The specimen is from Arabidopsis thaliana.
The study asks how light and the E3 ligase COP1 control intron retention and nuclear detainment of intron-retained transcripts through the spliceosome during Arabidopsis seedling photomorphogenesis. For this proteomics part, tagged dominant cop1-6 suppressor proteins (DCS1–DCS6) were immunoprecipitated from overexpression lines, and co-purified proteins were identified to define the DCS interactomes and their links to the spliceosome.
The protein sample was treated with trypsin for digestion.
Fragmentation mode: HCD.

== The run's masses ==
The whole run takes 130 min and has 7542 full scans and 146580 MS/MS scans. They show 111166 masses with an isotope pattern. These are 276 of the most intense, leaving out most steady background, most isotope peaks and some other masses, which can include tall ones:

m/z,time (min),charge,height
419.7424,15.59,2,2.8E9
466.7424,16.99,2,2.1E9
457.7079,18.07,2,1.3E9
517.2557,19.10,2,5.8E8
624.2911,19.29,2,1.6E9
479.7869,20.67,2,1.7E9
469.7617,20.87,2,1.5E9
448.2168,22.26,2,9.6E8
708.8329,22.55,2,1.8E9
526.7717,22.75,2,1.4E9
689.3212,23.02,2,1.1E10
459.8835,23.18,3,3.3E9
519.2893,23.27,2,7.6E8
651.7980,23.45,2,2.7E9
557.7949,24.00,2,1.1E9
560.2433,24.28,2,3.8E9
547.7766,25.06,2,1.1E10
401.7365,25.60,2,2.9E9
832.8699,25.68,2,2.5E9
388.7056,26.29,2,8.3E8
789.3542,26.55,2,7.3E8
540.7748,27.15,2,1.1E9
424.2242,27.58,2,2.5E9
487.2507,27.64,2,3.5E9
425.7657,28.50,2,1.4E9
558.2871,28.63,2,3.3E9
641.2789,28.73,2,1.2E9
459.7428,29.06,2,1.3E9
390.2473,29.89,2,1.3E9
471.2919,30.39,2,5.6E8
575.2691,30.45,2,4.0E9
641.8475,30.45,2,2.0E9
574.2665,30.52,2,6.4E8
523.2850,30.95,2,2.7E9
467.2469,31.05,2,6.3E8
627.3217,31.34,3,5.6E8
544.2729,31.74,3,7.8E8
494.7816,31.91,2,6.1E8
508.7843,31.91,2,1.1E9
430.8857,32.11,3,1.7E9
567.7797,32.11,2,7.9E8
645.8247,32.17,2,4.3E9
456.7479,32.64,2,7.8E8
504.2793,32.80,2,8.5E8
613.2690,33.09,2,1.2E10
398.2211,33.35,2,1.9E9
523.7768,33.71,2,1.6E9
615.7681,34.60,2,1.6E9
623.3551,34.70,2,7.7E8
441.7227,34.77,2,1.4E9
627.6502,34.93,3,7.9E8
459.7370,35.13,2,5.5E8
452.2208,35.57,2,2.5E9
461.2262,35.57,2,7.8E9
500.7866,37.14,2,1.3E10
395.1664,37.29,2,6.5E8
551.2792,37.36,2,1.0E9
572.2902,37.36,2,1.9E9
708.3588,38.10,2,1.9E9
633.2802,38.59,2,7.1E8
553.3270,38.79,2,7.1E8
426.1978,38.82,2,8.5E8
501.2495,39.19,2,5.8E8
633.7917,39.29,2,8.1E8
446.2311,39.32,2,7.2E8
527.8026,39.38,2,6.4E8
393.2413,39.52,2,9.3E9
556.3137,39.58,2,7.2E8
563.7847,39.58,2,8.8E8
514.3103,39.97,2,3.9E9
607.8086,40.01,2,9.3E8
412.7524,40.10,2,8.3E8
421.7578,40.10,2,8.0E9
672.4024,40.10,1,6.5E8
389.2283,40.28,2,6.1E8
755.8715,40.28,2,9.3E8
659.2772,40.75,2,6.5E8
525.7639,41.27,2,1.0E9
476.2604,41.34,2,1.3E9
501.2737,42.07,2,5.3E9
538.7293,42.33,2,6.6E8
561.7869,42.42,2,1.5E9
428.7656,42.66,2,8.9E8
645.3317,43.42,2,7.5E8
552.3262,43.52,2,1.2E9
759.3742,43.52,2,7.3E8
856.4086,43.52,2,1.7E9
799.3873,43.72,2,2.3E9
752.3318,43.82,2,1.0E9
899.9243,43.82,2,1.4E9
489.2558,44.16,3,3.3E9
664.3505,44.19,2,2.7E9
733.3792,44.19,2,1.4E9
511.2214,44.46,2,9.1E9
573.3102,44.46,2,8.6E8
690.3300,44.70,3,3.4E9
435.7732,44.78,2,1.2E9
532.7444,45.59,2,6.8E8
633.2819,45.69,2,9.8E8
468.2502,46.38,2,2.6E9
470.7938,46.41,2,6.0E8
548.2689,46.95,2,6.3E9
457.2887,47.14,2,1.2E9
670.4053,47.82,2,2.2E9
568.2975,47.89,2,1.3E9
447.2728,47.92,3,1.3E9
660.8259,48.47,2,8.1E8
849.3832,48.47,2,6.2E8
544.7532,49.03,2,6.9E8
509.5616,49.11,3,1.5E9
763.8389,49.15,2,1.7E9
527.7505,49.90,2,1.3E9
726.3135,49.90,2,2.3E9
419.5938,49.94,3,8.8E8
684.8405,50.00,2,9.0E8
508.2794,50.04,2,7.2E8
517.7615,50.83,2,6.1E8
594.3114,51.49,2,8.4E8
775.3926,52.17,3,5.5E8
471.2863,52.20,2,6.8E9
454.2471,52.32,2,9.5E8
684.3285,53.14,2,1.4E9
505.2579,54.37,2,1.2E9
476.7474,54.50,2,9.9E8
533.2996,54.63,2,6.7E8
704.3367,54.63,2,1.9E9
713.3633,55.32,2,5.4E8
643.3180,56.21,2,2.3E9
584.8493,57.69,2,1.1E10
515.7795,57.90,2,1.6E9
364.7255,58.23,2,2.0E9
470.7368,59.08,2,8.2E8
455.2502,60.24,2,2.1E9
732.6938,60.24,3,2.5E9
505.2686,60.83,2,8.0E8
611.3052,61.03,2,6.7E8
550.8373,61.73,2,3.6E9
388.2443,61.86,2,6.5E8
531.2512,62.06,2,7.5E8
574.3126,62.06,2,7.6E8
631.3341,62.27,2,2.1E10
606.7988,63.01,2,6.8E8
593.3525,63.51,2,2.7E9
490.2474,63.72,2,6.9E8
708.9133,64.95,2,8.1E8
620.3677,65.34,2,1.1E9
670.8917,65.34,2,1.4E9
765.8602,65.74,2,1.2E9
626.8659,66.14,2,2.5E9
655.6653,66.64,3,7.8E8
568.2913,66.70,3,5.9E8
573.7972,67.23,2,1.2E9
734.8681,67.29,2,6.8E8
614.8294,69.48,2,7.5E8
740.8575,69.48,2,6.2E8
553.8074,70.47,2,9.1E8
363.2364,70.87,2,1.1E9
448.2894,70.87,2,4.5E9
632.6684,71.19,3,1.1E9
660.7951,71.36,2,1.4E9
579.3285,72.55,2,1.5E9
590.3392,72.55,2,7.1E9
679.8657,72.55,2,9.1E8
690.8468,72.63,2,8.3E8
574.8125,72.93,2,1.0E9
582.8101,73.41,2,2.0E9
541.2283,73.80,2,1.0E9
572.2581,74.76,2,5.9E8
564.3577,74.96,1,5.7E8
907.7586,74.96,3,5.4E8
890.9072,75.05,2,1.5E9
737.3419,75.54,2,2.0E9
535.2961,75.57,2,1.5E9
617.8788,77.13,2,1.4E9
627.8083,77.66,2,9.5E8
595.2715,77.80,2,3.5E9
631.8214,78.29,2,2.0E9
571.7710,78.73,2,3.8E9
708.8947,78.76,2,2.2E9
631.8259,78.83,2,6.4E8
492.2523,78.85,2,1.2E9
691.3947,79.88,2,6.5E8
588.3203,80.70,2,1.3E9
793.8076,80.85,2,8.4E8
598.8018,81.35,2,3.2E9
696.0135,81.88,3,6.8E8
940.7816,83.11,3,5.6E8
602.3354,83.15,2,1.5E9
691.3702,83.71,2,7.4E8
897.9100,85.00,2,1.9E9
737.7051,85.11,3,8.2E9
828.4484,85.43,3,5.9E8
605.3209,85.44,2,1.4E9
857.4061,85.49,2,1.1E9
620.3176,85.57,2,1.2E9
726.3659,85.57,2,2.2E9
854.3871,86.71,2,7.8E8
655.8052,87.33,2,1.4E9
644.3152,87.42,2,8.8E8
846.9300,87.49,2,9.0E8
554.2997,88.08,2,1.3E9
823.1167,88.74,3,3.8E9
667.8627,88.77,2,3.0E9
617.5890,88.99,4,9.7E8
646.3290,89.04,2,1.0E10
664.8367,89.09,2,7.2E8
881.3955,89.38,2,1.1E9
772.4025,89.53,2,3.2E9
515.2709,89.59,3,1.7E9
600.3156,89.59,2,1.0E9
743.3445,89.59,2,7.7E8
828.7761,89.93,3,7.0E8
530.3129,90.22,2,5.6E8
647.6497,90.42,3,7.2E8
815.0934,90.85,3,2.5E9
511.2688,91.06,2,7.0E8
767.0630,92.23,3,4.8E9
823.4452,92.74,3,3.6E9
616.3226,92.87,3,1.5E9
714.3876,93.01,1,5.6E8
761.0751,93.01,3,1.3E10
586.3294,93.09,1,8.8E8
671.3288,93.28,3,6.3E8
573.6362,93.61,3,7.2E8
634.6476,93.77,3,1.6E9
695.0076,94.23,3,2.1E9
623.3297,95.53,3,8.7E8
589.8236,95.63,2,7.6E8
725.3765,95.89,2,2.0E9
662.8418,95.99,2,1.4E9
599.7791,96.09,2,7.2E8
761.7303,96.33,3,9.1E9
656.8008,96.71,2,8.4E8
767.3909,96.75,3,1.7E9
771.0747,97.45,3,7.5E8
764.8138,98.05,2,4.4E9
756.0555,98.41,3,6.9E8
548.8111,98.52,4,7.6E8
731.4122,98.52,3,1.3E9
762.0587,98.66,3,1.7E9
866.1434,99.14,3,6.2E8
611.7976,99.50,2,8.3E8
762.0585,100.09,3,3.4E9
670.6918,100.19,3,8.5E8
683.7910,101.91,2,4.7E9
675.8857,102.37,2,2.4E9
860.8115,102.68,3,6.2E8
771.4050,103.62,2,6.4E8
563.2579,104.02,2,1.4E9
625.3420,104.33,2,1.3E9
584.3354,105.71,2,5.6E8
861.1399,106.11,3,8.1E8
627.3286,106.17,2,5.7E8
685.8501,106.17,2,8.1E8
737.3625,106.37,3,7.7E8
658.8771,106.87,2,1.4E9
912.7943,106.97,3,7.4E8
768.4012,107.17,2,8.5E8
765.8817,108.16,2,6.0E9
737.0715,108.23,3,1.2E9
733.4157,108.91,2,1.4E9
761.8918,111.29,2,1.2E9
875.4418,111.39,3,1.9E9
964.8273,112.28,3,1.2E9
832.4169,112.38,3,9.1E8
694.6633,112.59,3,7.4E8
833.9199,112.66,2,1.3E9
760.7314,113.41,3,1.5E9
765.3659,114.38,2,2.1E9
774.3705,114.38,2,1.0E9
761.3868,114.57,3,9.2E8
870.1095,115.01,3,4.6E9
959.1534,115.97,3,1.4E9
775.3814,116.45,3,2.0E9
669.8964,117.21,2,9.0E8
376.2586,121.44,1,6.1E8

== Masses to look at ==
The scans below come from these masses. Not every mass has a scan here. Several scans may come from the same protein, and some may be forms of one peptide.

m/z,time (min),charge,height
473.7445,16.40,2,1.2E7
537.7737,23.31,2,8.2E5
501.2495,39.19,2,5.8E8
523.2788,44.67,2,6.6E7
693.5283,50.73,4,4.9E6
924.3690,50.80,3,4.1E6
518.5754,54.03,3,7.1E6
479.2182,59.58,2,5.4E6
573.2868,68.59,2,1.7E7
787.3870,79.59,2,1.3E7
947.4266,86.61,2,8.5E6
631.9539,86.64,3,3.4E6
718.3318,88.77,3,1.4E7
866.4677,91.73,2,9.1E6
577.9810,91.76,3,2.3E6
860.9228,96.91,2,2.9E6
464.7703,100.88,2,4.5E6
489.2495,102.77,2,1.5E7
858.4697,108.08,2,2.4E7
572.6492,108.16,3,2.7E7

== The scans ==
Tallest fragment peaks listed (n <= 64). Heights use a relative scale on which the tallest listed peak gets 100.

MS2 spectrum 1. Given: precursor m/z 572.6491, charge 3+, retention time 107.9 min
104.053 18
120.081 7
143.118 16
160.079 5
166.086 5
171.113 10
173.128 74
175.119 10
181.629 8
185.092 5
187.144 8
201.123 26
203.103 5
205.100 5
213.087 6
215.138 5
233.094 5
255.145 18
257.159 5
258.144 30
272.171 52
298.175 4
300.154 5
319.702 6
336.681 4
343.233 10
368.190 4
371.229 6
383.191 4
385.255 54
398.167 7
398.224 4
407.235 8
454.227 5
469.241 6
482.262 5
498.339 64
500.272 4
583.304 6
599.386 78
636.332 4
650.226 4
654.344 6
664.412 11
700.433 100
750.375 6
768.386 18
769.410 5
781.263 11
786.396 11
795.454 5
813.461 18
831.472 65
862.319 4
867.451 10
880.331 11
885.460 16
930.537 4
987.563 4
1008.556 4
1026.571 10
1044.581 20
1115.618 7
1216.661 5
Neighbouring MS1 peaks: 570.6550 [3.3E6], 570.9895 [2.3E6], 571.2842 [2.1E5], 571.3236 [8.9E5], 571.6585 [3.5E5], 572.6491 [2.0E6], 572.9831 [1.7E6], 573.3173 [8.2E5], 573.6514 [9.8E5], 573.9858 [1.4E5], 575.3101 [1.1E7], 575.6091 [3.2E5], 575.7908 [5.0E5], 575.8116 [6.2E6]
What it could be:
1) SLGLETAGGVMTTLIPR, high, 99%
Explained peaks:
m/z 104.053: immonium M
m/z 143.118: LG-28 internal
m/z 171.113: LG internal
m/z 173.128: a2
m/z 175.119: y1
m/z 185.092: TT-18 internal
m/z 187.144: TL-28 internal
m/z 201.123: b2
m/z 203.103: TT internal
m/z 205.100: MT-28 internal
m/z 215.138: TL internal
m/z 233.094: MT internal
m/z 255.145: y2-17
m/z 258.144: b3
m/z 272.171: y2
m/z 300.154: GLE internal
m/z 343.233: a4
m/z 371.229: b4
m/z 385.255: y3
m/z 407.235: y7-18(2+)
m/z 482.262: b5-18
m/z 498.339: y4
m/z 500.272: b5
m/z 583.304: b6-18
m/z 599.386: y5
m/z 654.344: b7-18
m/z 700.433: y6
m/z 768.386: b9-18
m/z 786.396: b9
m/z 813.461: y7-18
m/z 831.472: y7
m/z 867.451: b10-18
m/z 885.460: b10
m/z 930.537: y8
m/z 987.563: y9
m/z 1026.571: y10-18
m/z 1044.581: y10
m/z 1115.618: y11
m/z 1216.661: y12

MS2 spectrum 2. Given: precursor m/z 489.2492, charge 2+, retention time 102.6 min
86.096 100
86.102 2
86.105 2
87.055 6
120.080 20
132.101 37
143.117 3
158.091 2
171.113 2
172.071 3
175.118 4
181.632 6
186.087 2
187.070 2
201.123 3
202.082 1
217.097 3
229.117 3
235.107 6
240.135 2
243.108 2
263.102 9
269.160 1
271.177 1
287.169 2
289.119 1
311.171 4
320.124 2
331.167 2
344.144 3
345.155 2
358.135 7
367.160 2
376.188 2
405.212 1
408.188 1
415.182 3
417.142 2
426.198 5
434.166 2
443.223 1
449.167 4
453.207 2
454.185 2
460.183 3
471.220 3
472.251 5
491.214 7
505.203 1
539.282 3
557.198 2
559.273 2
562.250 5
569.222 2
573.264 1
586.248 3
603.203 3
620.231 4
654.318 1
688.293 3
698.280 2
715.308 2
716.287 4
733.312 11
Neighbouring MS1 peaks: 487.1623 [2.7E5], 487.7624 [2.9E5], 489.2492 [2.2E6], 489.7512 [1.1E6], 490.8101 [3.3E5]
What it could be:
1) FDIDANGIL, high, 98%
Explained peaks:
m/z 86.096: immonium L/I
m/z 87.055: immonium N
m/z 120.080: immonium F
m/z 132.101: y1
m/z 143.117: GI-28 internal
m/z 158.091: AN-28 internal
m/z 171.113: GI internal
m/z 172.071: NG internal
m/z 186.087: AN internal
m/z 187.070: DA internal
m/z 201.123: DI-28 internal
m/z 229.117: DI internal
m/z 235.107: a2
m/z 243.108: ANG internal
m/z 263.102: b2
m/z 344.144: DID internal
m/z 358.135: DANG internal
m/z 376.188: b3
m/z 415.182: DIDA internal
m/z 491.214: b4
m/z 562.250: b5
m/z 715.308: b7-18
m/z 716.287: b7-17
m/z 733.312: b7

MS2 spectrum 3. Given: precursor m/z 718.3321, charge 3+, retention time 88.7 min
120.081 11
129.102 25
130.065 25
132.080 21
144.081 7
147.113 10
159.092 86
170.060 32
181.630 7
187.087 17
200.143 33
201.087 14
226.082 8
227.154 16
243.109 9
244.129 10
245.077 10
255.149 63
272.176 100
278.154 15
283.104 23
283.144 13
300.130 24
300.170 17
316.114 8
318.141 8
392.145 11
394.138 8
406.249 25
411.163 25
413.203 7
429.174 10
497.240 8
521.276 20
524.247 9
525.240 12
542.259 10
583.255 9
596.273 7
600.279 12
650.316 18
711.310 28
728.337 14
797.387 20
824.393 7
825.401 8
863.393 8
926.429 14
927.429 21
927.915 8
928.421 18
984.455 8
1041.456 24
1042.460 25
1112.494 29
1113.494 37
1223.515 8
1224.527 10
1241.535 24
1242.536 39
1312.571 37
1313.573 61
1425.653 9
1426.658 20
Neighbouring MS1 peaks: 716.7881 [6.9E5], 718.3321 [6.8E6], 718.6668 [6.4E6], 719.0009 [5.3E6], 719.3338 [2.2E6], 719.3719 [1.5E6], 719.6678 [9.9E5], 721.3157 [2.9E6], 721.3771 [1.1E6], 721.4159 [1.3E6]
What it could be:
1) WLEGNQLAEADEFEDKMK, high, 99%
Explained peaks:
m/z 120.081: immonium F
m/z 129.102: y1-18
m/z 147.113: y1
m/z 159.092: immonium W
m/z 201.087: AE internal
m/z 243.109: NQ internal
m/z 244.129: DK internal
m/z 245.077: DE internal
m/z 272.176: a2
m/z 278.154: y2
m/z 300.130: GNQ internal
m/z 300.170: b2
m/z 316.114: EAD internal
m/z 392.145: DEF internal
m/z 406.249: y3
m/z 429.174: EGNQ internal
m/z 521.276: y4
m/z 583.255: b5-17
m/z 600.279: b5
m/z 650.316: y5
m/z 711.310: b6-17
m/z 728.337: b6
m/z 797.387: y6
m/z 824.393: b7-17
m/z 926.429: y7
m/z 1041.456: y8
m/z 1042.460: y8 iso1
m/z 1112.494: y9
m/z 1113.494: y9 iso1
m/z 1223.515: y10-18
m/z 1224.527: y10-18 iso1
m/z 1241.535: y10
m/z 1312.571: y11
m/z 1425.653: y12

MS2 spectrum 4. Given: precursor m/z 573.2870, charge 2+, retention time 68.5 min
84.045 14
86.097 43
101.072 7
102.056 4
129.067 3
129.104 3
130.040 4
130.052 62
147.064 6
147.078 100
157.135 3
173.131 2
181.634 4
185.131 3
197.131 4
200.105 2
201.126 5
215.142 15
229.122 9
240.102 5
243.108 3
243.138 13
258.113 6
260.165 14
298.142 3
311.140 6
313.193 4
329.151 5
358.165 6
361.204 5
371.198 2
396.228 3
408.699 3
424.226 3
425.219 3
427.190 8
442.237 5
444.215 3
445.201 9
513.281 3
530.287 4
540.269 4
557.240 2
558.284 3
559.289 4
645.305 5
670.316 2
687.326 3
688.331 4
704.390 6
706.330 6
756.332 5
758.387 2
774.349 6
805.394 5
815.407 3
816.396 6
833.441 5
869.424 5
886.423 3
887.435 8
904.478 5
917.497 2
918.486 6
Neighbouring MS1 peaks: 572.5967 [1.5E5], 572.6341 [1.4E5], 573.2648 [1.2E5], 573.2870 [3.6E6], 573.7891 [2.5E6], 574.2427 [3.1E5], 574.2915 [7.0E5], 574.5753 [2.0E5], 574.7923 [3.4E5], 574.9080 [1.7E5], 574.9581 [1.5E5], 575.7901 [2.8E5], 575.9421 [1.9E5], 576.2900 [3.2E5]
What it could be:
1) IEDSIEQAIQ, high, 99%
Explained peaks:
m/z 84.045: immonium E-18
m/z 86.097: immonium L/I
m/z 101.072: immonium Q
m/z 102.056: immonium E
m/z 129.067: y1-18
m/z 130.052: y1-17
m/z 147.078: y1
m/z 157.135: AI-28 internal
m/z 173.131: SI-28 internal
m/z 185.131: AI internal
m/z 200.105: QA internal
m/z 201.126: SI internal
m/z 215.142: a2
m/z 240.102: EQ-18 internal
m/z 243.138: b2
m/z 258.113: EQ internal
m/z 260.165: y2
m/z 311.140: EQA-18 internal
m/z 313.193: y3-18
m/z 329.151: EQA internal
m/z 358.165: b3
m/z 371.198: IEQ internal
m/z 427.190: b4-18
m/z 442.237: y4-17
m/z 445.201: b4
m/z 530.287: a5
m/z 540.269: b5-18
m/z 558.284: b5
m/z 687.326: b6
m/z 886.423: b8

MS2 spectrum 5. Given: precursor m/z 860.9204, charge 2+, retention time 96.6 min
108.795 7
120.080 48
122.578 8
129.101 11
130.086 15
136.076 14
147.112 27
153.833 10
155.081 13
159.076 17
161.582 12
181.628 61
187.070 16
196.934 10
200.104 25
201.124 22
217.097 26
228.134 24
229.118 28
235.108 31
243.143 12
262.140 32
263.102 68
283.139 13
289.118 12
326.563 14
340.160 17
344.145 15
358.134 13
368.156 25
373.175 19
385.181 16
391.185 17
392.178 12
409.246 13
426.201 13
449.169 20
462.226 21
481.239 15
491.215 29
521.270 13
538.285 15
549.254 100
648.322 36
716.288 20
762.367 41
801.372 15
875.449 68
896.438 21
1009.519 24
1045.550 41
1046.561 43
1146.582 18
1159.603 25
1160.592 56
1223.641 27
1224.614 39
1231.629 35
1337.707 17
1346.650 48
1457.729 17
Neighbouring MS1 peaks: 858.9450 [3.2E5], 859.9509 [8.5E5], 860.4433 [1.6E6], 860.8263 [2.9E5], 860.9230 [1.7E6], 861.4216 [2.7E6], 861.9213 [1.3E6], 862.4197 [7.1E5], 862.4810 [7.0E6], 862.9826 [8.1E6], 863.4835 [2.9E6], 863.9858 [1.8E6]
Against scan 2, this peptide measures about 743.34 Da heavier. The peaks in common include that scan's b2 and b4. Moved by the same mass: that scan's y1 to 875.449 (y8 here).
What it could be:
1) FDIDANGILNVSAEDK, high, 99%
Explained peaks:
m/z 120.080: immonium F
m/z 129.101: y1-18
m/z 130.086: y1-17
m/z 147.112: y1
m/z 159.076: SA internal
m/z 187.070: DA internal
m/z 201.124: DI-28 internal
m/z 228.134: LN internal
m/z 229.118: DI internal
m/z 235.108: a2
m/z 262.140: y2
m/z 263.102: b2
m/z 344.145: DID internal
m/z 358.134: DANG internal
m/z 373.175: y3-18
m/z 391.185: y3
m/z 462.226: y4
m/z 491.215: b4
m/z 549.254: y5
m/z 648.322: y6
m/z 716.288: b7-17
m/z 762.367: y7
m/z 875.449: y8
m/z 1045.550: y10
m/z 1046.561: y10 iso1
m/z 1159.603: y11

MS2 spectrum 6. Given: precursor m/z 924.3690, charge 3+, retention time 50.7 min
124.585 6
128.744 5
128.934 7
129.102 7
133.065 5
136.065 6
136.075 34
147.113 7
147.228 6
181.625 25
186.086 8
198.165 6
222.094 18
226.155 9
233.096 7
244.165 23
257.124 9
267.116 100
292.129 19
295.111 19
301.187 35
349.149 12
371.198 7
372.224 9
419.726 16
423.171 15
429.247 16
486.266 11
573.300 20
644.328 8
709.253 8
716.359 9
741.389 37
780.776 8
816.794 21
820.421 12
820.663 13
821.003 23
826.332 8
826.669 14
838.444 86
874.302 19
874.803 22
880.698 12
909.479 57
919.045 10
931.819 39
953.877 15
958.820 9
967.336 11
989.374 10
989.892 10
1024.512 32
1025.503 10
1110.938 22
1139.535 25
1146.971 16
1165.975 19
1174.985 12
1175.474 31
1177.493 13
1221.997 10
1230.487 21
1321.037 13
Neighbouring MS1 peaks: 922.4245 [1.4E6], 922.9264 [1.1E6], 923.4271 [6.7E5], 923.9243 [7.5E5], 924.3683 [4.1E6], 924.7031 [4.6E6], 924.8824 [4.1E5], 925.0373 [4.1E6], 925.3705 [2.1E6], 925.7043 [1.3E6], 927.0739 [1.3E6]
What it could be:
1) MYQGAGGEAGGPGASGMDDDAPPASGGAGPK and a calcium ion in place of two protons (+37.947 Da), position not fixed by the fragments, fairly high, 90%
Explained peaks:
m/z 129.102: y1-18
m/z 136.075: immonium Y
m/z 147.113: y1
m/z 186.086: QG internal
m/z 226.155: y2-18
m/z 244.165: y2
m/z 257.124: QGA internal
m/z 267.116: a2
m/z 292.129: YQ internal
m/z 295.111: b2
m/z 301.187: y3
m/z 349.149: YQG internal
m/z 371.198: y9(2+)
m/z 372.224: y4
m/z 419.726: y10(2+)
m/z 423.171: b3
m/z 429.247: y5
m/z 486.266: y6
m/z 573.300: y7
m/z 644.328: y8
m/z 741.389: y9
m/z 820.421: y10-18
m/z 826.332: y29(3+)
m/z 826.669: y29(3+) iso1
m/z 838.444: y10
m/z 909.479: y11
m/z 953.877: y22(2+)
m/z 1024.512: y12
m/z 1110.938: y26(2+)
m/z 1139.535: y13
m/z 1165.975: y28-18(2+)
m/z 1174.985: y28(2+)
m/z 1230.487: y29-17(2+)

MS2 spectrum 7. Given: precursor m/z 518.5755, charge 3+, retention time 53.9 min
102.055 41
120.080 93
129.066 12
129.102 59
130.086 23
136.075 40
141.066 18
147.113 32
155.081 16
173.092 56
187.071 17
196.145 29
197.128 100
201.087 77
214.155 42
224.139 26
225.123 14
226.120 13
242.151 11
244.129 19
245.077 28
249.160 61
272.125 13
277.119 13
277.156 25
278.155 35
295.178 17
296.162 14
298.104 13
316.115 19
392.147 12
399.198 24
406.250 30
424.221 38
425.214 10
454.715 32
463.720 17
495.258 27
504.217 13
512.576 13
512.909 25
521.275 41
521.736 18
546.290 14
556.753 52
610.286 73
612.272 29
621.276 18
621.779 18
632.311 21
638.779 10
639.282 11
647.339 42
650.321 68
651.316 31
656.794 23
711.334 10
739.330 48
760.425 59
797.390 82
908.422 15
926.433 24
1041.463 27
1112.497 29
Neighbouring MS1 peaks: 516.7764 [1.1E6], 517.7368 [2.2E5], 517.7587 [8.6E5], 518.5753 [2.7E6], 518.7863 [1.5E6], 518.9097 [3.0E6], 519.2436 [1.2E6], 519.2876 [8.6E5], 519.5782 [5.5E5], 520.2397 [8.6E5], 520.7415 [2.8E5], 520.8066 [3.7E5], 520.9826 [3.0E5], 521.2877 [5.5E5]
Compared with scan 3, this peptide measures about 599.27 Da lighter. Recurring here: scan 3's y2, y3, y4, y5, y6, y7, y8 and y9.
What it could be:
1) QLAEADEFEDKMK, high, 99%
Explained peaks:
m/z 102.055: immonium E
m/z 120.080: immonium F
m/z 129.102: y1-18
m/z 130.086: y1-17
m/z 147.113: y1
m/z 173.092: AE-28 internal
m/z 187.071: AD internal
m/z 201.087: AE internal
m/z 214.155: a2
m/z 224.139: b2-18
m/z 225.123: b2-17
m/z 242.151: b2
m/z 244.129: DK internal
m/z 245.077: DE internal
m/z 272.125: AEA internal
m/z 277.119: EF internal
m/z 278.155: y2
m/z 295.178: b3-18
m/z 296.162: b3-17
m/z 298.104: EAD-18 internal
m/z 316.115: EAD internal
m/z 392.147: DEF internal
m/z 399.198: y6(2+)
m/z 406.250: y3
m/z 424.221: b4-18
m/z 454.715: y7-18(2+)
m/z 463.720: y7(2+)
m/z 495.258: b5-18
m/z 504.217: EDKM internal
m/z 512.576: precursor-18(3+)
m/z 521.275: y4
m/z 556.753: y9(2+)
m/z 610.286: b6-18
m/z 612.272: y10-18(2+)
m/z 621.276: y10(2+)
m/z 621.779: y10(2+) iso1
m/z 632.311: y5-18
m/z 650.321: y5
m/z 656.794: y11(2+)
m/z 739.330: b7-18
m/z 797.390: y6
m/z 908.422: y7-18
m/z 926.433: y7
m/z 1041.463: y8
m/z 1112.497: y9

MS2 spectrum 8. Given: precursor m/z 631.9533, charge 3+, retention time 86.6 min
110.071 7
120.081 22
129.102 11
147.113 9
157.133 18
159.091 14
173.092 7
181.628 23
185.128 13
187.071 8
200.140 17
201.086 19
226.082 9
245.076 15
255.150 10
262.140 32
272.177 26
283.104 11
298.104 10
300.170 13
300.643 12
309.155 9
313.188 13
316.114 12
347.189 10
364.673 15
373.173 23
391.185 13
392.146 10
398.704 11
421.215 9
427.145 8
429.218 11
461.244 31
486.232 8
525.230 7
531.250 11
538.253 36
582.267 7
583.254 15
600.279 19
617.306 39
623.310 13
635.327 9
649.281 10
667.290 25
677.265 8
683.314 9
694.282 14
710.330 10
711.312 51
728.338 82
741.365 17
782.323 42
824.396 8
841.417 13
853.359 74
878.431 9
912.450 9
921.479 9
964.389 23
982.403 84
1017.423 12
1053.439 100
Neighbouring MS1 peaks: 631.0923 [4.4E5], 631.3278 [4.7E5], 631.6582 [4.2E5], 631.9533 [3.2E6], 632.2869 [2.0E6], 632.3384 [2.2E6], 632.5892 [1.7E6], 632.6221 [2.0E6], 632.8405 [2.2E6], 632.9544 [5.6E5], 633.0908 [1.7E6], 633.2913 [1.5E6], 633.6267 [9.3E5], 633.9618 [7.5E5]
Relative to scan 3, this peptide measures about 259.14 Da lighter. The peaks in common include scan 3's b2, b5, b6 and y1. Shifted by that mass: scan 3's y4 to 262.140 (y2 here), y5 to 391.185 (y3 here), y6 to 538.253 (y4 here), y7 to 667.290 (y5 here), y8 to 782.323 (y6 here).
What it could be:
1) WLEGNQLAEADEFEDK, high, 99%
Explained peaks:
m/z 120.081: immonium F
m/z 129.102: y1-18
m/z 147.113: y1
m/z 157.133: LA-28 internal
m/z 159.091: immonium W
m/z 173.092: AE-28 internal
m/z 185.128: LA internal
m/z 187.071: EG internal
m/z 201.086: AE internal
m/z 245.076: DE internal
m/z 262.140: y2
m/z 272.177: a2
m/z 298.104: EAD-18 internal
m/z 300.170: b2
m/z 313.188: QLA internal
m/z 316.114: EAD internal
m/z 373.173: y3-18
m/z 391.185: y3
m/z 392.146: DEF internal
m/z 429.218: b3
m/z 486.232: b4
m/z 538.253: y4
m/z 582.267: b5-18
m/z 583.254: b5-17
m/z 600.279: b5
m/z 649.281: y5-18
m/z 667.290: y5
m/z 710.330: b6-18
m/z 711.312: b6-17
m/z 728.338: b6
m/z 782.323: y6
m/z 824.396: b7-17
m/z 841.417: b7
m/z 853.359: y7
m/z 912.450: b8
m/z 964.389: y8-18
m/z 982.403: y8
m/z 1053.439: y9

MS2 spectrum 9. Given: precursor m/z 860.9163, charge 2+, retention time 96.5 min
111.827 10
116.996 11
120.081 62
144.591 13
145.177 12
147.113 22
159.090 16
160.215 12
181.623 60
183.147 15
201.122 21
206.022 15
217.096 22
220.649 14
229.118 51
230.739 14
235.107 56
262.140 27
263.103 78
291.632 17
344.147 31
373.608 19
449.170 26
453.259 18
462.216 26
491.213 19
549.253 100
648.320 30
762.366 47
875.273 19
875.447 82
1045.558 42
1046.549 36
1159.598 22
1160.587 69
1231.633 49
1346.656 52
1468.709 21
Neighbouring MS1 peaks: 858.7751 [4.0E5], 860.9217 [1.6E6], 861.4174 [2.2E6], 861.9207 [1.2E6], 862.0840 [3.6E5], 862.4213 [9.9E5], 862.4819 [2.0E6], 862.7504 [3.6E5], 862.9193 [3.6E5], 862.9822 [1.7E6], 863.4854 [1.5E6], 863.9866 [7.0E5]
The same precursor as scan 5 and at about the same time. Recurring here: that scan's y2, y4, y5, y6, y7, y8, y10 and y11.
What it could be:
1) FDIDANGILNVSAEDK, fairly high, 90%
Explained peaks:
m/z 120.081: immonium F
m/z 147.113: y1
m/z 201.122: DI-28 internal
m/z 229.118: DI internal
m/z 235.107: a2
m/z 262.140: y2
m/z 263.103: b2
m/z 344.147: DID internal
m/z 462.216: y4
m/z 491.213: b4
m/z 549.253: y5
m/z 648.320: y6
m/z 762.366: y7
m/z 875.447: y8
m/z 1045.558: y10
m/z 1159.598: y11

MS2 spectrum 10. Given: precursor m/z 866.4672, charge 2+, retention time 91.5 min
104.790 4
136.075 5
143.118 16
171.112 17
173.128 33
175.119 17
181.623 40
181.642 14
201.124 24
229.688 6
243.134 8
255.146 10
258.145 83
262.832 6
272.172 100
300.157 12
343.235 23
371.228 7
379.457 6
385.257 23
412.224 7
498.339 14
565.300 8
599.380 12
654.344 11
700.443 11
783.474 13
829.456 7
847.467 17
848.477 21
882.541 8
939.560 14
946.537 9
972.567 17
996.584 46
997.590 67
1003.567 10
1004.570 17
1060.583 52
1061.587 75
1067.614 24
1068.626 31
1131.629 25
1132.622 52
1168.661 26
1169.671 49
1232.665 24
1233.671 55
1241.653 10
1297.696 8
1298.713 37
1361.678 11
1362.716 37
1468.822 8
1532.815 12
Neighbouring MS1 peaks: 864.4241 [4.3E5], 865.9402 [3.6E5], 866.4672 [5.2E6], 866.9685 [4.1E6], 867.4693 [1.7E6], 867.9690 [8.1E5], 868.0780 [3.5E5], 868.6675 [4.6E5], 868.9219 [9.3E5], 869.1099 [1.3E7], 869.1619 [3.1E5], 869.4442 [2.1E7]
Relative to scan 1, the neutral mass is about 15.99 Da heavier. Shared peaks include that scan's b3, b4, y1, y2, y3, y4, y5 and y6. Shifted by that mass: that scan's y7 to 847.467, y8 to 946.537, y9 to 1003.567, y10 to 1060.583, y11 to 1131.629.
What it could be:
1) SLGLETAGGVM(+15.99)TTLIPR, high, 99%
Explained peaks:
m/z 173.128: a2
m/z 175.119: y1
m/z 201.124: b2
m/z 255.146: y2-17
m/z 258.145: b3
m/z 272.172: y2
m/z 300.157: GLE internal
m/z 343.235: a4
m/z 371.228: b4
m/z 385.257: y3
m/z 498.339: y4
m/z 599.380: y5
m/z 654.344: b7-18
m/z 700.443: y6
m/z 783.474: y7-64
m/z 829.456: y7-18
m/z 847.467: y7
m/z 882.541: y8-64
m/z 939.560: y9-64
m/z 946.537: y8
m/z 996.584: y10-64
m/z 1003.567: y9
m/z 1060.583: y10
m/z 1067.614: y11-64
m/z 1068.626: y11-64 iso1
m/z 1131.629: y11
m/z 1168.661: y12-64
m/z 1232.665: y12

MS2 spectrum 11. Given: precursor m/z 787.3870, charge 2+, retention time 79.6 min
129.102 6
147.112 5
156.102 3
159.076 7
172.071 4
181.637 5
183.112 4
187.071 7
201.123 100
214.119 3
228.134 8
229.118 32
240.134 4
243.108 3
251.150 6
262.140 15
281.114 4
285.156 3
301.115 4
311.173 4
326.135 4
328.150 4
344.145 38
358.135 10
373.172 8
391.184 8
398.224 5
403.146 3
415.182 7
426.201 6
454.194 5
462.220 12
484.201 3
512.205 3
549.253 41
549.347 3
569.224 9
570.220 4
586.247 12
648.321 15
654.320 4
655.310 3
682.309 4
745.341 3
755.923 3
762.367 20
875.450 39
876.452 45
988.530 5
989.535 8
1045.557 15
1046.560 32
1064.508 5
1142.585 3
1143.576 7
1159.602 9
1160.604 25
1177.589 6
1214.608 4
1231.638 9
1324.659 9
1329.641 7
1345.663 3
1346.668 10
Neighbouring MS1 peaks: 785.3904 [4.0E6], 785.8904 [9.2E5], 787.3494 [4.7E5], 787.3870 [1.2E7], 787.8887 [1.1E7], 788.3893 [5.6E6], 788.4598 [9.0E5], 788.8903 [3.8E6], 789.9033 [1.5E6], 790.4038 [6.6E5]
Compared with scan 9, this peptide measures about 147.06 Da lighter. Recurring here: that scan's y2, y4, y5, y6, y7, y8, y10 and y11. Moved by the same mass: that scan's b4 to 344.145 (b3 here).
What it could be:
1) DIDANGILNVSAEDK, high, 99%
Explained peaks:
m/z 129.102: y1-18
m/z 147.112: y1
m/z 159.076: SA internal
m/z 172.071: NG internal
m/z 187.071: DA internal
m/z 201.123: a2
m/z 214.119: NV internal
m/z 228.134: LN internal
m/z 229.118: b2
m/z 243.108: ANG internal
m/z 262.140: y2
m/z 285.156: NGI internal
m/z 301.115: DAN internal
m/z 326.135: b3-18
m/z 344.145: b3
m/z 358.135: DANG internal
m/z 373.172: y3-18
m/z 391.184: y3
m/z 403.146: SAED internal
m/z 415.182: b4
m/z 462.220: y4
m/z 512.205: b5-17
m/z 549.253: y5
m/z 569.224: b6-17
m/z 586.247: b6
m/z 648.321: y6
m/z 682.309: b7-17
m/z 745.341: y7-17
m/z 762.367: y7
m/z 875.450: y8
m/z 988.530: y9
m/z 1045.557: y10
m/z 1159.602: y11
m/z 1345.663: y13

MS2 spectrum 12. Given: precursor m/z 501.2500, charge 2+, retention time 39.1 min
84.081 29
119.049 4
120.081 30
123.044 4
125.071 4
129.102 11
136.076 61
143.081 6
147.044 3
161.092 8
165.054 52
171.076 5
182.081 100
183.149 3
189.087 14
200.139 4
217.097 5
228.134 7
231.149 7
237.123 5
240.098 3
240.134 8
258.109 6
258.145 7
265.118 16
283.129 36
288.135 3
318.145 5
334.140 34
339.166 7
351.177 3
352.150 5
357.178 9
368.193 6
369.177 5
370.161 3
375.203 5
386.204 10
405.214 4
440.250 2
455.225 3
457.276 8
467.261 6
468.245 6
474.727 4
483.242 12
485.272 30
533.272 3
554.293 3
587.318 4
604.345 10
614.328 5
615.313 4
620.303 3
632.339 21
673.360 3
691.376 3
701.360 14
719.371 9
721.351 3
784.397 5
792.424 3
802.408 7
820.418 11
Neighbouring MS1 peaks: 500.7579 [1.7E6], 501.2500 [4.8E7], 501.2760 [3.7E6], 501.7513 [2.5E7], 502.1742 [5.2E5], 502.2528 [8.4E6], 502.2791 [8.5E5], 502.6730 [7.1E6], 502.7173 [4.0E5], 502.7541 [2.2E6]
What it could be:
1) KEQVFSTY, high, 99%
Explained peaks:
m/z 84.081: immonium K-17
m/z 120.081: immonium F
m/z 136.076: immonium Y
m/z 161.092: ST-28 internal
m/z 171.076: ST-18 internal
m/z 182.081: y1
m/z 189.087: ST internal
m/z 200.139: QV-28 internal
m/z 228.134: QV internal
m/z 240.098: EQ-18 internal
m/z 240.134: b2-18
m/z 258.109: EQ internal
m/z 258.145: b2
m/z 265.118: y2-18
m/z 283.129: y2
m/z 339.166: EQV-18 internal
m/z 352.150: y3-18
m/z 357.178: EQV internal
m/z 368.193: b3-18
m/z 369.177: b3-17
m/z 370.161: y3
m/z 375.203: QVF internal
m/z 386.204: b3
m/z 457.276: a4
m/z 467.261: b4-18
m/z 468.245: b4-17
m/z 485.272: b4
m/z 604.345: a5
m/z 614.328: b5-18
m/z 615.313: b5-17
m/z 632.339: b5
m/z 691.376: a6
m/z 701.360: b6-18
m/z 719.371: b6
m/z 792.424: a7
m/z 802.408: b7-18
m/z 820.418: b7

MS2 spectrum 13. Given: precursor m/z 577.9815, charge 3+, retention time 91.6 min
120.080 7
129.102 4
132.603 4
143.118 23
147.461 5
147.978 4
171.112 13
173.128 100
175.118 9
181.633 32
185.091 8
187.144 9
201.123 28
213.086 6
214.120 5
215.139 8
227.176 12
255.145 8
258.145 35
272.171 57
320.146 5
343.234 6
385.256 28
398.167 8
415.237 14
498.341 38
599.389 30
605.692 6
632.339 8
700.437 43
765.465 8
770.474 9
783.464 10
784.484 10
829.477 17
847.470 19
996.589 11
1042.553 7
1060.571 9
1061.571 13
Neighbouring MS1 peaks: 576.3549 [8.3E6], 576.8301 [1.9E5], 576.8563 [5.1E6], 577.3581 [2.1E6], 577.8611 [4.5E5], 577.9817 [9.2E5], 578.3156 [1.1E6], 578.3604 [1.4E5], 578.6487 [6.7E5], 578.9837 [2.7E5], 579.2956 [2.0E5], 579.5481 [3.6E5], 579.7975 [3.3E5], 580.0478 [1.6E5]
The same neutral mass as scan 10, at another charge and at about the same time. Shared peaks include scan 10's y1, y2, y3, y4, y5, y6, y7 and y10.
What it could be:
1) SLGLETAGGVM(+15.99)TTLIPR, high, 99%
Explained peaks:
m/z 143.118: LG-28 internal
m/z 171.112: LG internal
m/z 173.128: a2
m/z 175.118: y1
m/z 187.144: TL-28 internal
m/z 201.123: b2
m/z 214.120: GGV internal
m/z 215.139: TL internal
m/z 227.176: LI internal
m/z 255.145: y2-17
m/z 258.145: b3
m/z 272.171: y2
m/z 385.256: y3
m/z 415.237: y7-18(2+)
m/z 498.341: y4
m/z 599.389: y5
m/z 700.437: y6
m/z 847.470: y7
m/z 996.589: y10-64
m/z 1060.571: y10

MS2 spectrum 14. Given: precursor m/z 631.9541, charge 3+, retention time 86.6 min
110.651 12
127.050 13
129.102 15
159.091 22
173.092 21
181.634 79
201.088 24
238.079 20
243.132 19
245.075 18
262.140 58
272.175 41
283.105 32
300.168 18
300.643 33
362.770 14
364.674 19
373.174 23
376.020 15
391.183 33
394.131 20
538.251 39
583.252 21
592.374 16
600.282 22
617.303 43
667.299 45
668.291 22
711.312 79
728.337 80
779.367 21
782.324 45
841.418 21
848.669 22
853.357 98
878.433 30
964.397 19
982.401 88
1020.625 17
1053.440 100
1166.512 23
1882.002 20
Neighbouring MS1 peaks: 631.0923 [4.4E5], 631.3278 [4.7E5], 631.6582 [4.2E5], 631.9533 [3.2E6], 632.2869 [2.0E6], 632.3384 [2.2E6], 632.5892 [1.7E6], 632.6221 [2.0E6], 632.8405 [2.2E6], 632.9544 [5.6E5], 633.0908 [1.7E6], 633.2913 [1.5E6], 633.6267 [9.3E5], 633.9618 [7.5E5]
Same precursor as scan 8 and at about the same time. Recurring here: scan 8's y2, y3, y4, y5, y6, y7, y8 and y9.
What it could be:
1) WLEGNQLAEADEFEDK, high, 99%
Explained peaks:
m/z 129.102: y1-18
m/z 159.091: immonium W
m/z 173.092: AE-28 internal
m/z 201.088: AE internal
m/z 243.132: LE internal
m/z 245.075: DE internal
m/z 262.140: y2
m/z 272.175: a2
m/z 300.168: b2
m/z 373.174: y3-18
m/z 391.183: y3
m/z 538.251: y4
m/z 583.252: b5-17
m/z 600.282: b5
m/z 667.299: y5
m/z 711.312: b6-17
m/z 728.337: b6
m/z 782.324: y6
m/z 841.418: b7
m/z 853.357: y7
m/z 964.397: y8-18
m/z 982.401: y8
m/z 1053.440: y9
m/z 1166.512: y10

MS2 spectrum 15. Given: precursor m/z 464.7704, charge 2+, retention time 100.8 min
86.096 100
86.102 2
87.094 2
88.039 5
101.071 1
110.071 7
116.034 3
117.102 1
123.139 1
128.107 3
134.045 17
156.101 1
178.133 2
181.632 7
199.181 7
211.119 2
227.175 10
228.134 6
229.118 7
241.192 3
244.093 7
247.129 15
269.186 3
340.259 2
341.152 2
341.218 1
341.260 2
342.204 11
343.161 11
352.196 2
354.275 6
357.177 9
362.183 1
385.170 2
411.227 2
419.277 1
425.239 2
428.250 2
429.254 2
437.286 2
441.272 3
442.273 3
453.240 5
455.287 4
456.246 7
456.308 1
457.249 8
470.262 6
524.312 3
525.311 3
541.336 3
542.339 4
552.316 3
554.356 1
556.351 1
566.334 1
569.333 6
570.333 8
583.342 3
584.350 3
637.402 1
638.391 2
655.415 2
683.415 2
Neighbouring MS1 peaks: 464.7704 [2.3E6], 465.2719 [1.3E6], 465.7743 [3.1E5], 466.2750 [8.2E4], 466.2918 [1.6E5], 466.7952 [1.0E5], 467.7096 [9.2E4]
What it could be:
1) VQDLLLLD, high, 99%
Explained peaks:
m/z 86.096: immonium L/I
m/z 88.039: immonium D
m/z 101.071: immonium Q
m/z 116.034: y1-18
m/z 134.045: y1
m/z 199.181: LL-28 internal
m/z 227.175: LL internal
m/z 228.134: b2
m/z 229.118: y2-18
m/z 244.093: QD internal
m/z 247.129: y2
m/z 340.259: LLL internal
m/z 342.204: y3-18
m/z 343.161: b3
m/z 357.177: QDL internal
m/z 428.250: a4
m/z 455.287: y4-18
m/z 456.246: b4
m/z 470.262: QDLL internal
m/z 541.336: a5
m/z 569.333: b5

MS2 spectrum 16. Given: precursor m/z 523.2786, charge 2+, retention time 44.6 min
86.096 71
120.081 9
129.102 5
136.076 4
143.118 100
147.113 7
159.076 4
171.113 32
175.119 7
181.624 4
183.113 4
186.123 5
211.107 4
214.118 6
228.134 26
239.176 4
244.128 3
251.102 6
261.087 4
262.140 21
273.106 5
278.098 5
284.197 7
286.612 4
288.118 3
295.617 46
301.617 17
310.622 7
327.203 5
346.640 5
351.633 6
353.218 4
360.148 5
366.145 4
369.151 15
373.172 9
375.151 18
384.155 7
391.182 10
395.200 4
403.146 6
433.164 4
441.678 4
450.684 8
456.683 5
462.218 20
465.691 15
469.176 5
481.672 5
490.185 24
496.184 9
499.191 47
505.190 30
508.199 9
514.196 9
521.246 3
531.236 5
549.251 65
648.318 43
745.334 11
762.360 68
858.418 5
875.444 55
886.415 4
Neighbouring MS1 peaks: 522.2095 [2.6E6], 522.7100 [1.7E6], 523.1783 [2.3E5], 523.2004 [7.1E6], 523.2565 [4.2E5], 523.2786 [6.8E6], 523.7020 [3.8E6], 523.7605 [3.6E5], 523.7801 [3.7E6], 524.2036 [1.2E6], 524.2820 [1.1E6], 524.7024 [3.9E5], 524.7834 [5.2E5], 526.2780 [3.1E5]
Compared with scan 11, the neutral mass is about 528.22 Da lighter. Recurring here: that scan's y1, y2, y3, y4, y5, y6, y7 and y8.
What it could be:
1) GILNVSAEDK, high, 99%
Explained peaks:
m/z 86.096: immonium L/I
m/z 129.102: y1-18
m/z 143.118: a2
m/z 147.113: y1
m/z 159.076: SA internal
m/z 171.113: b2
m/z 186.123: NV-28 internal
m/z 214.118: NV internal
m/z 228.134: LN internal
m/z 244.128: y2-18
m/z 262.140: y2
m/z 284.197: b3
m/z 288.118: SAE internal
m/z 327.203: LNV internal
m/z 373.172: y3-18
m/z 391.182: y3
m/z 403.146: SAED internal
m/z 462.218: y4
m/z 531.236: y5-18
m/z 549.251: y5
m/z 648.318: y6
m/z 745.334: y7-17
m/z 762.360: y7
m/z 858.418: y8-17
m/z 875.444: y8

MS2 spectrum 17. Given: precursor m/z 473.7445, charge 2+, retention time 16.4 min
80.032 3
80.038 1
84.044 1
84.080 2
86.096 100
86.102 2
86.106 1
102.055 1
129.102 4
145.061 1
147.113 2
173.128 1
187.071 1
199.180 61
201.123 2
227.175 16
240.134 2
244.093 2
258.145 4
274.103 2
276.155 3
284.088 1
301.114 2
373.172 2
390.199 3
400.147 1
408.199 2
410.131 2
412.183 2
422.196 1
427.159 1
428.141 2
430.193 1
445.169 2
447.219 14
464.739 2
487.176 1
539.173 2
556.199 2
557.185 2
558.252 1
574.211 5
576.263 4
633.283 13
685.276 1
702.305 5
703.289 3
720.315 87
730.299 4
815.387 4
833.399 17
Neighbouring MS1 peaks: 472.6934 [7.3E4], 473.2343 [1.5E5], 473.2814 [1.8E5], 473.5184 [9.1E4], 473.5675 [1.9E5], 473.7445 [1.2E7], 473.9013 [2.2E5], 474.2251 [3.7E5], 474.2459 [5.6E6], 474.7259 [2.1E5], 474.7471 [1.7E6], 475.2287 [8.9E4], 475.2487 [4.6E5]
What it could be:
1) ILSGEGNEK, high, 99%
Explained peaks:
m/z 84.044: immonium E-18
m/z 84.080: immonium K-17
m/z 86.096: immonium L/I
m/z 102.055: immonium E
m/z 129.102: y1-18
m/z 145.061: SG internal
m/z 147.113: y1
m/z 173.128: LS-28 internal
m/z 187.071: GE internal
m/z 199.180: a2
m/z 201.123: LS internal
m/z 227.175: b2
m/z 244.093: NE internal
m/z 258.145: y2-18
m/z 274.103: SGE internal
m/z 276.155: y2
m/z 301.114: EGN internal
m/z 373.172: y3-17
m/z 390.199: y3
m/z 408.199: y8-18(2+)
m/z 430.193: y4-17
m/z 447.219: y4
m/z 464.739: precursor-18(2+)
m/z 558.252: y5-18
m/z 576.263: y5
m/z 633.283: y6
m/z 702.305: y7-18
m/z 703.289: y7-17
m/z 720.315: y7
m/z 815.387: y8-18
m/z 833.399: y8

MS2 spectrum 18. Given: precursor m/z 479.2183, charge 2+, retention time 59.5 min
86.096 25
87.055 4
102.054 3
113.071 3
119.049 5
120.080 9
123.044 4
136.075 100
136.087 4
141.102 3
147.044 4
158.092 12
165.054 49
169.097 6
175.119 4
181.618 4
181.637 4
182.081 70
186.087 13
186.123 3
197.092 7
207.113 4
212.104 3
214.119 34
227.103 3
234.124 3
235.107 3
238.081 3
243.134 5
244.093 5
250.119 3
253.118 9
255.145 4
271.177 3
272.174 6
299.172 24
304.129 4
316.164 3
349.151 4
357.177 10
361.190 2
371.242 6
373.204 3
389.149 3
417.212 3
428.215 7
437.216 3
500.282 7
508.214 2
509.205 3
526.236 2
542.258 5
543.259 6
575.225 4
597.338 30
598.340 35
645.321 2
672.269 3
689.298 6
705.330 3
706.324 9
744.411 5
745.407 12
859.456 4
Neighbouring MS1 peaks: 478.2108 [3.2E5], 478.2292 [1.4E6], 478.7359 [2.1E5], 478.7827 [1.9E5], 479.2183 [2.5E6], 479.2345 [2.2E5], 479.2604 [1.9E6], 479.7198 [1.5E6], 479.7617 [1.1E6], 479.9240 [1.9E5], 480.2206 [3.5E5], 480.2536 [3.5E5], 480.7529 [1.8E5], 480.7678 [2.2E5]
What it could be:
1) NALENYAY, high, 98%
Explained peaks:
m/z 86.096: immonium L/I
m/z 87.055: a1
m/z 102.054: immonium E
m/z 136.075: immonium Y
m/z 158.092: a2
m/z 182.081: y1
m/z 186.087: b2
m/z 235.107: y2-18
m/z 243.134: LE internal
m/z 244.093: EN internal
m/z 253.118: y2
m/z 271.177: a3
m/z 299.172: b3
m/z 349.151: NYA internal
m/z 357.177: LEN internal
m/z 428.215: b4
m/z 542.258: b5
m/z 705.330: b6

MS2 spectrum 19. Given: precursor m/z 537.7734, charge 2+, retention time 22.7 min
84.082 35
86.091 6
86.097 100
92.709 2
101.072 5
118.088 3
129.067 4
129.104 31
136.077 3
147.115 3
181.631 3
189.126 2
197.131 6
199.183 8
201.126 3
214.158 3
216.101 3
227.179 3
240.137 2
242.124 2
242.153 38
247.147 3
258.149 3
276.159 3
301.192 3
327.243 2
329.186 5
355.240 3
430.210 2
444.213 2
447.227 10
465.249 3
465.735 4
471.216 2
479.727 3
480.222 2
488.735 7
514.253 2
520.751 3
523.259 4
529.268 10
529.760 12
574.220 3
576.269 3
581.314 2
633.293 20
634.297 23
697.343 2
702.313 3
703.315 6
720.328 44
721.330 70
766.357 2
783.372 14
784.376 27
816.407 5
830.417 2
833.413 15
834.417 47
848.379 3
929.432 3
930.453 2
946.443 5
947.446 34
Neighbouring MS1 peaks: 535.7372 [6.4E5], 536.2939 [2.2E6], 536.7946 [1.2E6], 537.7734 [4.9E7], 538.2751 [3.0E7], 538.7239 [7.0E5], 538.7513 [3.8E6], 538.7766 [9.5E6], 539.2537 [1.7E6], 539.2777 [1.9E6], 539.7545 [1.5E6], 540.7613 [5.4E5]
Compared with scan 17, this peptide measures about 128.06 Da heavier. Recurring here: scan 17's y1, y2, y4, y5, y6, y7 and y8. Moved by the same mass: scan 17's b2 to 355.240 (b4 here).
What it could be:
1) GAILSGEGNEK, high, 99%
Explained peaks:
m/z 84.082: immonium K-17
m/z 86.097: immonium L/I
m/z 101.072: a2
m/z 129.067: b2
m/z 129.104: y1-18
m/z 147.115: y1
m/z 214.158: a3
m/z 242.153: b3
m/z 258.149: y2-18
m/z 276.159: y2
m/z 327.243: a4
m/z 355.240: b4
m/z 447.227: y4
m/z 529.268: precursor-17(2+)
m/z 576.269: y5
m/z 633.293: y6
m/z 702.313: y7-18
m/z 720.328: y7
m/z 833.413: y8

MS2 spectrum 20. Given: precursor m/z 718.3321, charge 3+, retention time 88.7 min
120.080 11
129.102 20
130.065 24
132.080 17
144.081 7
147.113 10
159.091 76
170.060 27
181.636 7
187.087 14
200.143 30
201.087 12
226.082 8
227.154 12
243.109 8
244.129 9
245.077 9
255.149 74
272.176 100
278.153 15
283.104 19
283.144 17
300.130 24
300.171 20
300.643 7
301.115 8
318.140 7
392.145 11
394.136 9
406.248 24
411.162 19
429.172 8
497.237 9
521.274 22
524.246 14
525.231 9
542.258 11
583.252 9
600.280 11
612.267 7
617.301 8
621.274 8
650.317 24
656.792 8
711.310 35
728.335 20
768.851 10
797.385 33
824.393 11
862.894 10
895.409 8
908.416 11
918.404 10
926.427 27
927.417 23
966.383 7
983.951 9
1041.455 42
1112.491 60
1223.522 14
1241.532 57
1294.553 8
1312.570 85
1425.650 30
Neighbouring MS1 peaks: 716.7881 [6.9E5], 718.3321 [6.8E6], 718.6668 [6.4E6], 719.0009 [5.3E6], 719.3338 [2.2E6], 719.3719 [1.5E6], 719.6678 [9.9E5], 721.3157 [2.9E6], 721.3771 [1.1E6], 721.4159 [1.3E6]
The same precursor as scan 3 and at about the same time. Recurring here: scan 3's y5, y6, y7, y8, y9, y10, y11 and y12.
What it could be:
1) WLEGNQLAEADEFEDKMK, high, 99%
Explained peaks:
m/z 120.080: immonium F
m/z 129.102: y1-18
m/z 147.113: y1
m/z 159.091: immonium W
m/z 201.087: AE internal
m/z 243.109: NQ internal
m/z 244.129: DK internal
m/z 245.077: DE internal
m/z 272.176: a2
m/z 278.153: y2
m/z 283.104: EGN-18 internal
m/z 300.130: GNQ internal
m/z 300.171: b2
m/z 301.115: EGN internal
m/z 392.145: DEF internal
m/z 406.248: y3
m/z 429.172: EGNQ internal
m/z 521.274: y4
m/z 583.252: b5-17
m/z 600.280: b5
m/z 612.267: y10-18(2+)
m/z 621.274: y10(2+)
m/z 650.317: y5
m/z 656.792: y11(2+)
m/z 711.310: b6-17
m/z 728.335: b6
m/z 768.851: y13-17(2+)
m/z 797.385: y6
m/z 824.393: b7-17
m/z 862.894: y15(2+)
m/z 908.416: y7-18
m/z 918.404: y16-18(2+)
m/z 926.427: y7
m/z 927.417: y16(2+)
m/z 983.951: y17(2+)
m/z 1041.455: y8
m/z 1112.491: y9
m/z 1223.522: y10-18
m/z 1241.532: y10
m/z 1294.553: y11-18
m/z 1312.570: y11
m/z 1425.650: y12

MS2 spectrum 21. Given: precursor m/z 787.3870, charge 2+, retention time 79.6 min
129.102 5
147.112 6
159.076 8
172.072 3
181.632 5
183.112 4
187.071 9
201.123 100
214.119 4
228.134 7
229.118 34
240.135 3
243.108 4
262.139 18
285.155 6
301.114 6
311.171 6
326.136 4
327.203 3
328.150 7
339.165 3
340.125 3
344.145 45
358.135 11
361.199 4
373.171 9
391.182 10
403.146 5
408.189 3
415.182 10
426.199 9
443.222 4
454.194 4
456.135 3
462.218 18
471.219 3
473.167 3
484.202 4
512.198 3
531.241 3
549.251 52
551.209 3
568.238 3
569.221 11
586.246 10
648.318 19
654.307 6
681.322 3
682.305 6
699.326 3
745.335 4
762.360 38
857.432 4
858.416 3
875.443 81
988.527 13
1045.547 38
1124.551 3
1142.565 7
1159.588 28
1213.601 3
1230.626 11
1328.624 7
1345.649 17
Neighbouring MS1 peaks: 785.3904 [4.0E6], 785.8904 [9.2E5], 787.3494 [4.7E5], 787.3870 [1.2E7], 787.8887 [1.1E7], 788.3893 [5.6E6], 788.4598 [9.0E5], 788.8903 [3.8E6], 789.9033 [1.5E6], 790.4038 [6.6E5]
The same precursor as scan 11 and at about the same time. The peaks in common include that scan's y5, y6, y7, y8, y9, y10, y11 and y13.
What it could be:
1) DIDANGILNVSAEDK, high, 99%
Explained peaks:
m/z 129.102: y1-18
m/z 147.112: y1
m/z 159.076: SA internal
m/z 172.072: NG internal
m/z 187.071: DA internal
m/z 201.123: a2
m/z 214.119: NV internal
m/z 228.134: LN internal
m/z 229.118: b2
m/z 243.108: ANG internal
m/z 262.139: y2
m/z 285.155: NGI internal
m/z 301.114: DAN internal
m/z 326.136: b3-18
m/z 327.203: LNV internal
m/z 344.145: b3
m/z 358.135: DANG internal
m/z 373.171: y3-18
m/z 391.182: y3
m/z 403.146: SAED internal
m/z 415.182: b4
m/z 462.218: y4
m/z 512.198: b5-17
m/z 531.241: y5-18
m/z 549.251: y5
m/z 568.238: b6-18
m/z 569.221: b6-17
m/z 586.246: b6
m/z 648.318: y6
m/z 681.322: b7-18
m/z 682.305: b7-17
m/z 699.326: b7
m/z 745.335: y7-17
m/z 762.360: y7
m/z 857.432: y8-18
m/z 858.416: y8-17
m/z 875.443: y8
m/z 988.527: y9
m/z 1045.547: y10
m/z 1142.565: y11-17
m/z 1159.588: y11
m/z 1213.601: y12-17
m/z 1230.626: y12
m/z 1328.624: y13-17
m/z 1345.649: y13

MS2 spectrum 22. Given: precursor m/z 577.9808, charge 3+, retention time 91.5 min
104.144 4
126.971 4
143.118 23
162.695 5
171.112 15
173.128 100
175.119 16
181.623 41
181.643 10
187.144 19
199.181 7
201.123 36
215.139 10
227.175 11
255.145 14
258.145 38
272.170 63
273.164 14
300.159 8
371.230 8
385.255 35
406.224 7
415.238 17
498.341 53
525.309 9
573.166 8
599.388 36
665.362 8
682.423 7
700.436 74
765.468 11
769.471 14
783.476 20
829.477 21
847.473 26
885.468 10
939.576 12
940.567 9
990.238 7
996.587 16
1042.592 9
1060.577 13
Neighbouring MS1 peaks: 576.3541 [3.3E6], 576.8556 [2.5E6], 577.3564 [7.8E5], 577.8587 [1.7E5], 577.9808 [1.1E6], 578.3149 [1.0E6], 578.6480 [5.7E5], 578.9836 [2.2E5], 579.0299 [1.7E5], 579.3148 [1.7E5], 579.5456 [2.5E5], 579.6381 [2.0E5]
The same neutral mass as scan 10, in a different charge state and at about the same time. The peaks in common include that scan's y1, y2, y3, y4, y5, y6, y7 and y10.
What it could be:
1) SLGLETAGGVM(+15.99)TTLIPR, high, 99%
Explained peaks:
m/z 143.118: LG-28 internal
m/z 171.112: LG internal
m/z 173.128: a2
m/z 175.119: y1
m/z 187.144: TL-28 internal
m/z 199.181: LI-28 internal
m/z 201.123: b2
m/z 215.139: TL internal
m/z 227.175: LI internal
m/z 255.145: y2-17
m/z 258.145: b3
m/z 272.170: y2
m/z 371.230: b4
m/z 385.255: y3
m/z 415.238: y7-18(2+)
m/z 498.341: y4
m/z 599.388: y5
m/z 682.423: y6-18
m/z 700.436: y6
m/z 783.476: y7-64
m/z 847.473: y7
m/z 885.468: b10
m/z 996.587: y10-64
m/z 1060.577: y10

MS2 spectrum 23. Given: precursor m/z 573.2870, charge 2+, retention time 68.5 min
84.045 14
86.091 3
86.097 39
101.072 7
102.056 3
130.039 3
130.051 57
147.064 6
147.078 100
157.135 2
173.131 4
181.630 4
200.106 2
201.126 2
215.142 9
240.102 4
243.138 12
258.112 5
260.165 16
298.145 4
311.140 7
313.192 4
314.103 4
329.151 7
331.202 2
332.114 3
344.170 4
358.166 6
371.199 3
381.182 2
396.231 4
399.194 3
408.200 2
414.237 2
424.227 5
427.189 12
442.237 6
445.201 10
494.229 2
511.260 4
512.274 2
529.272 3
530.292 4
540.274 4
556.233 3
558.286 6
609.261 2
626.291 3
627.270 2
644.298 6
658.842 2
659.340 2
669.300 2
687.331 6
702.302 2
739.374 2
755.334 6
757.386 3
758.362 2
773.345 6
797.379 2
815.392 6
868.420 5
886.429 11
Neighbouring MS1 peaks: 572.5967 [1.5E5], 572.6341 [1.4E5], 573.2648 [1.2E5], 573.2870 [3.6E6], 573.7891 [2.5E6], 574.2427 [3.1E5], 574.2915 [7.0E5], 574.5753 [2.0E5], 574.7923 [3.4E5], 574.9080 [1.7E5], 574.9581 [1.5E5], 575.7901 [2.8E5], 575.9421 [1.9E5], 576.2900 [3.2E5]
The same precursor as scan 4 and at about the same time. Shared peaks include scan 4's b2, b3, b4, b5, b6, b8, y1 and y2.
What it could be:
1) IEDSIEQAIQ, high, 99%
Explained peaks:
m/z 84.045: immonium E-18
m/z 86.097: immonium L/I
m/z 101.072: immonium Q
m/z 102.056: immonium E
m/z 130.051: y1-17
m/z 147.078: y1
m/z 173.131: SI-28 internal
m/z 200.106: QA internal
m/z 201.126: SI internal
m/z 215.142: a2
m/z 240.102: EQ-18 internal
m/z 243.138: b2
m/z 258.112: EQ internal
m/z 260.165: y2
m/z 311.140: EQA-18 internal
m/z 313.192: y3-18
m/z 314.103: EDS-18 internal
m/z 329.151: EQA internal
m/z 331.202: y3
m/z 332.114: EDS internal
m/z 358.166: b3
m/z 371.199: IEQ internal
m/z 427.189: b4-18
m/z 442.237: y4-17
m/z 445.201: b4
m/z 530.292: a5
m/z 540.274: b5-18
m/z 558.286: b5
m/z 659.340: a6
m/z 687.331: b6
m/z 797.379: b7-18
m/z 815.392: b7
m/z 868.420: b8-18
m/z 886.429: b8

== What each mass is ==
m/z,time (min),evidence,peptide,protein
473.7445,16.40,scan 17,ILSGEGNEK,HSP70-1 (or a close relative)
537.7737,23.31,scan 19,GAILSGEGNEK,HSP70-1
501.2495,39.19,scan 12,KEQVFSTY,HSP70-1 (or a close relative)
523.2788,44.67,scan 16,GILNVSAEDK,HSP70-1 (or a close relative)
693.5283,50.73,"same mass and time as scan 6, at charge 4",MYQGAGGEAGGPGASGMDDDAPPASGGAGPK with a calcium ion in place of two protons (+37.947 Da); the site is not settled,HSP70-1
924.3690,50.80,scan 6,MYQGAGGEAGGPGASGMDDDAPPASGGAGPK with a calcium ion in place of two protons (+37.947 Da); the site is not settled,HSP70-1
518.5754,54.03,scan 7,QLAEADEFEDKMK,HSP70-1 (or a close relative)
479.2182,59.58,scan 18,NALENYAY,HSP70-1 (or a close relative)
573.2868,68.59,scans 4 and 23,IEDSIEQAIQ,HSP70-1
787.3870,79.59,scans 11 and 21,DIDANGILNVSAEDK,HSP70-1 (or a close relative)
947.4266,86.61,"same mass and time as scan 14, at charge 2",WLEGNQLAEADEFEDK,HSP70-1
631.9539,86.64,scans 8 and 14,WLEGNQLAEADEFEDK,HSP70-1
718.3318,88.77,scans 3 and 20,WLEGNQLAEADEFEDKMK,HSP70-1
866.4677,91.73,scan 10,SLGLETAGGVM(+15.99)TTLIPR,HSP70-1
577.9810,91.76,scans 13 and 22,SLGLETAGGVM(+15.99)TTLIPR,HSP70-1
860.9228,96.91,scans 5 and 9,FDIDANGILNVSAEDK,HSP70-1 (or a close relative)
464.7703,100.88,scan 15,VQDLLLLD,HSP70-1 (or a close relative)
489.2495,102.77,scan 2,FDIDANGIL,HSP70-1 (or a close relative)
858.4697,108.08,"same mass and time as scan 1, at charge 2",SLGLETAGGVMTTLIPR,HSP70-1
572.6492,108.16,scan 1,SLGLETAGGVMTTLIPR,HSP70-1

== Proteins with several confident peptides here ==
- Scans 1, 2, 3, 4, 5, 6, 7, 8, 9, 10, 11, 12, 13, 14, 15, 16, 17, 18, 19, 20, 21, 22 and 23: 15 peptides of Heat shock 70 kDa protein 1 (HSP70-1, P22953). These scans cover residues 383-401, 406-422, 430-437, 484-499, 546-553, 576-603 and 616-646 of its 651 residues. 9 of the peptides could also come from a close relative.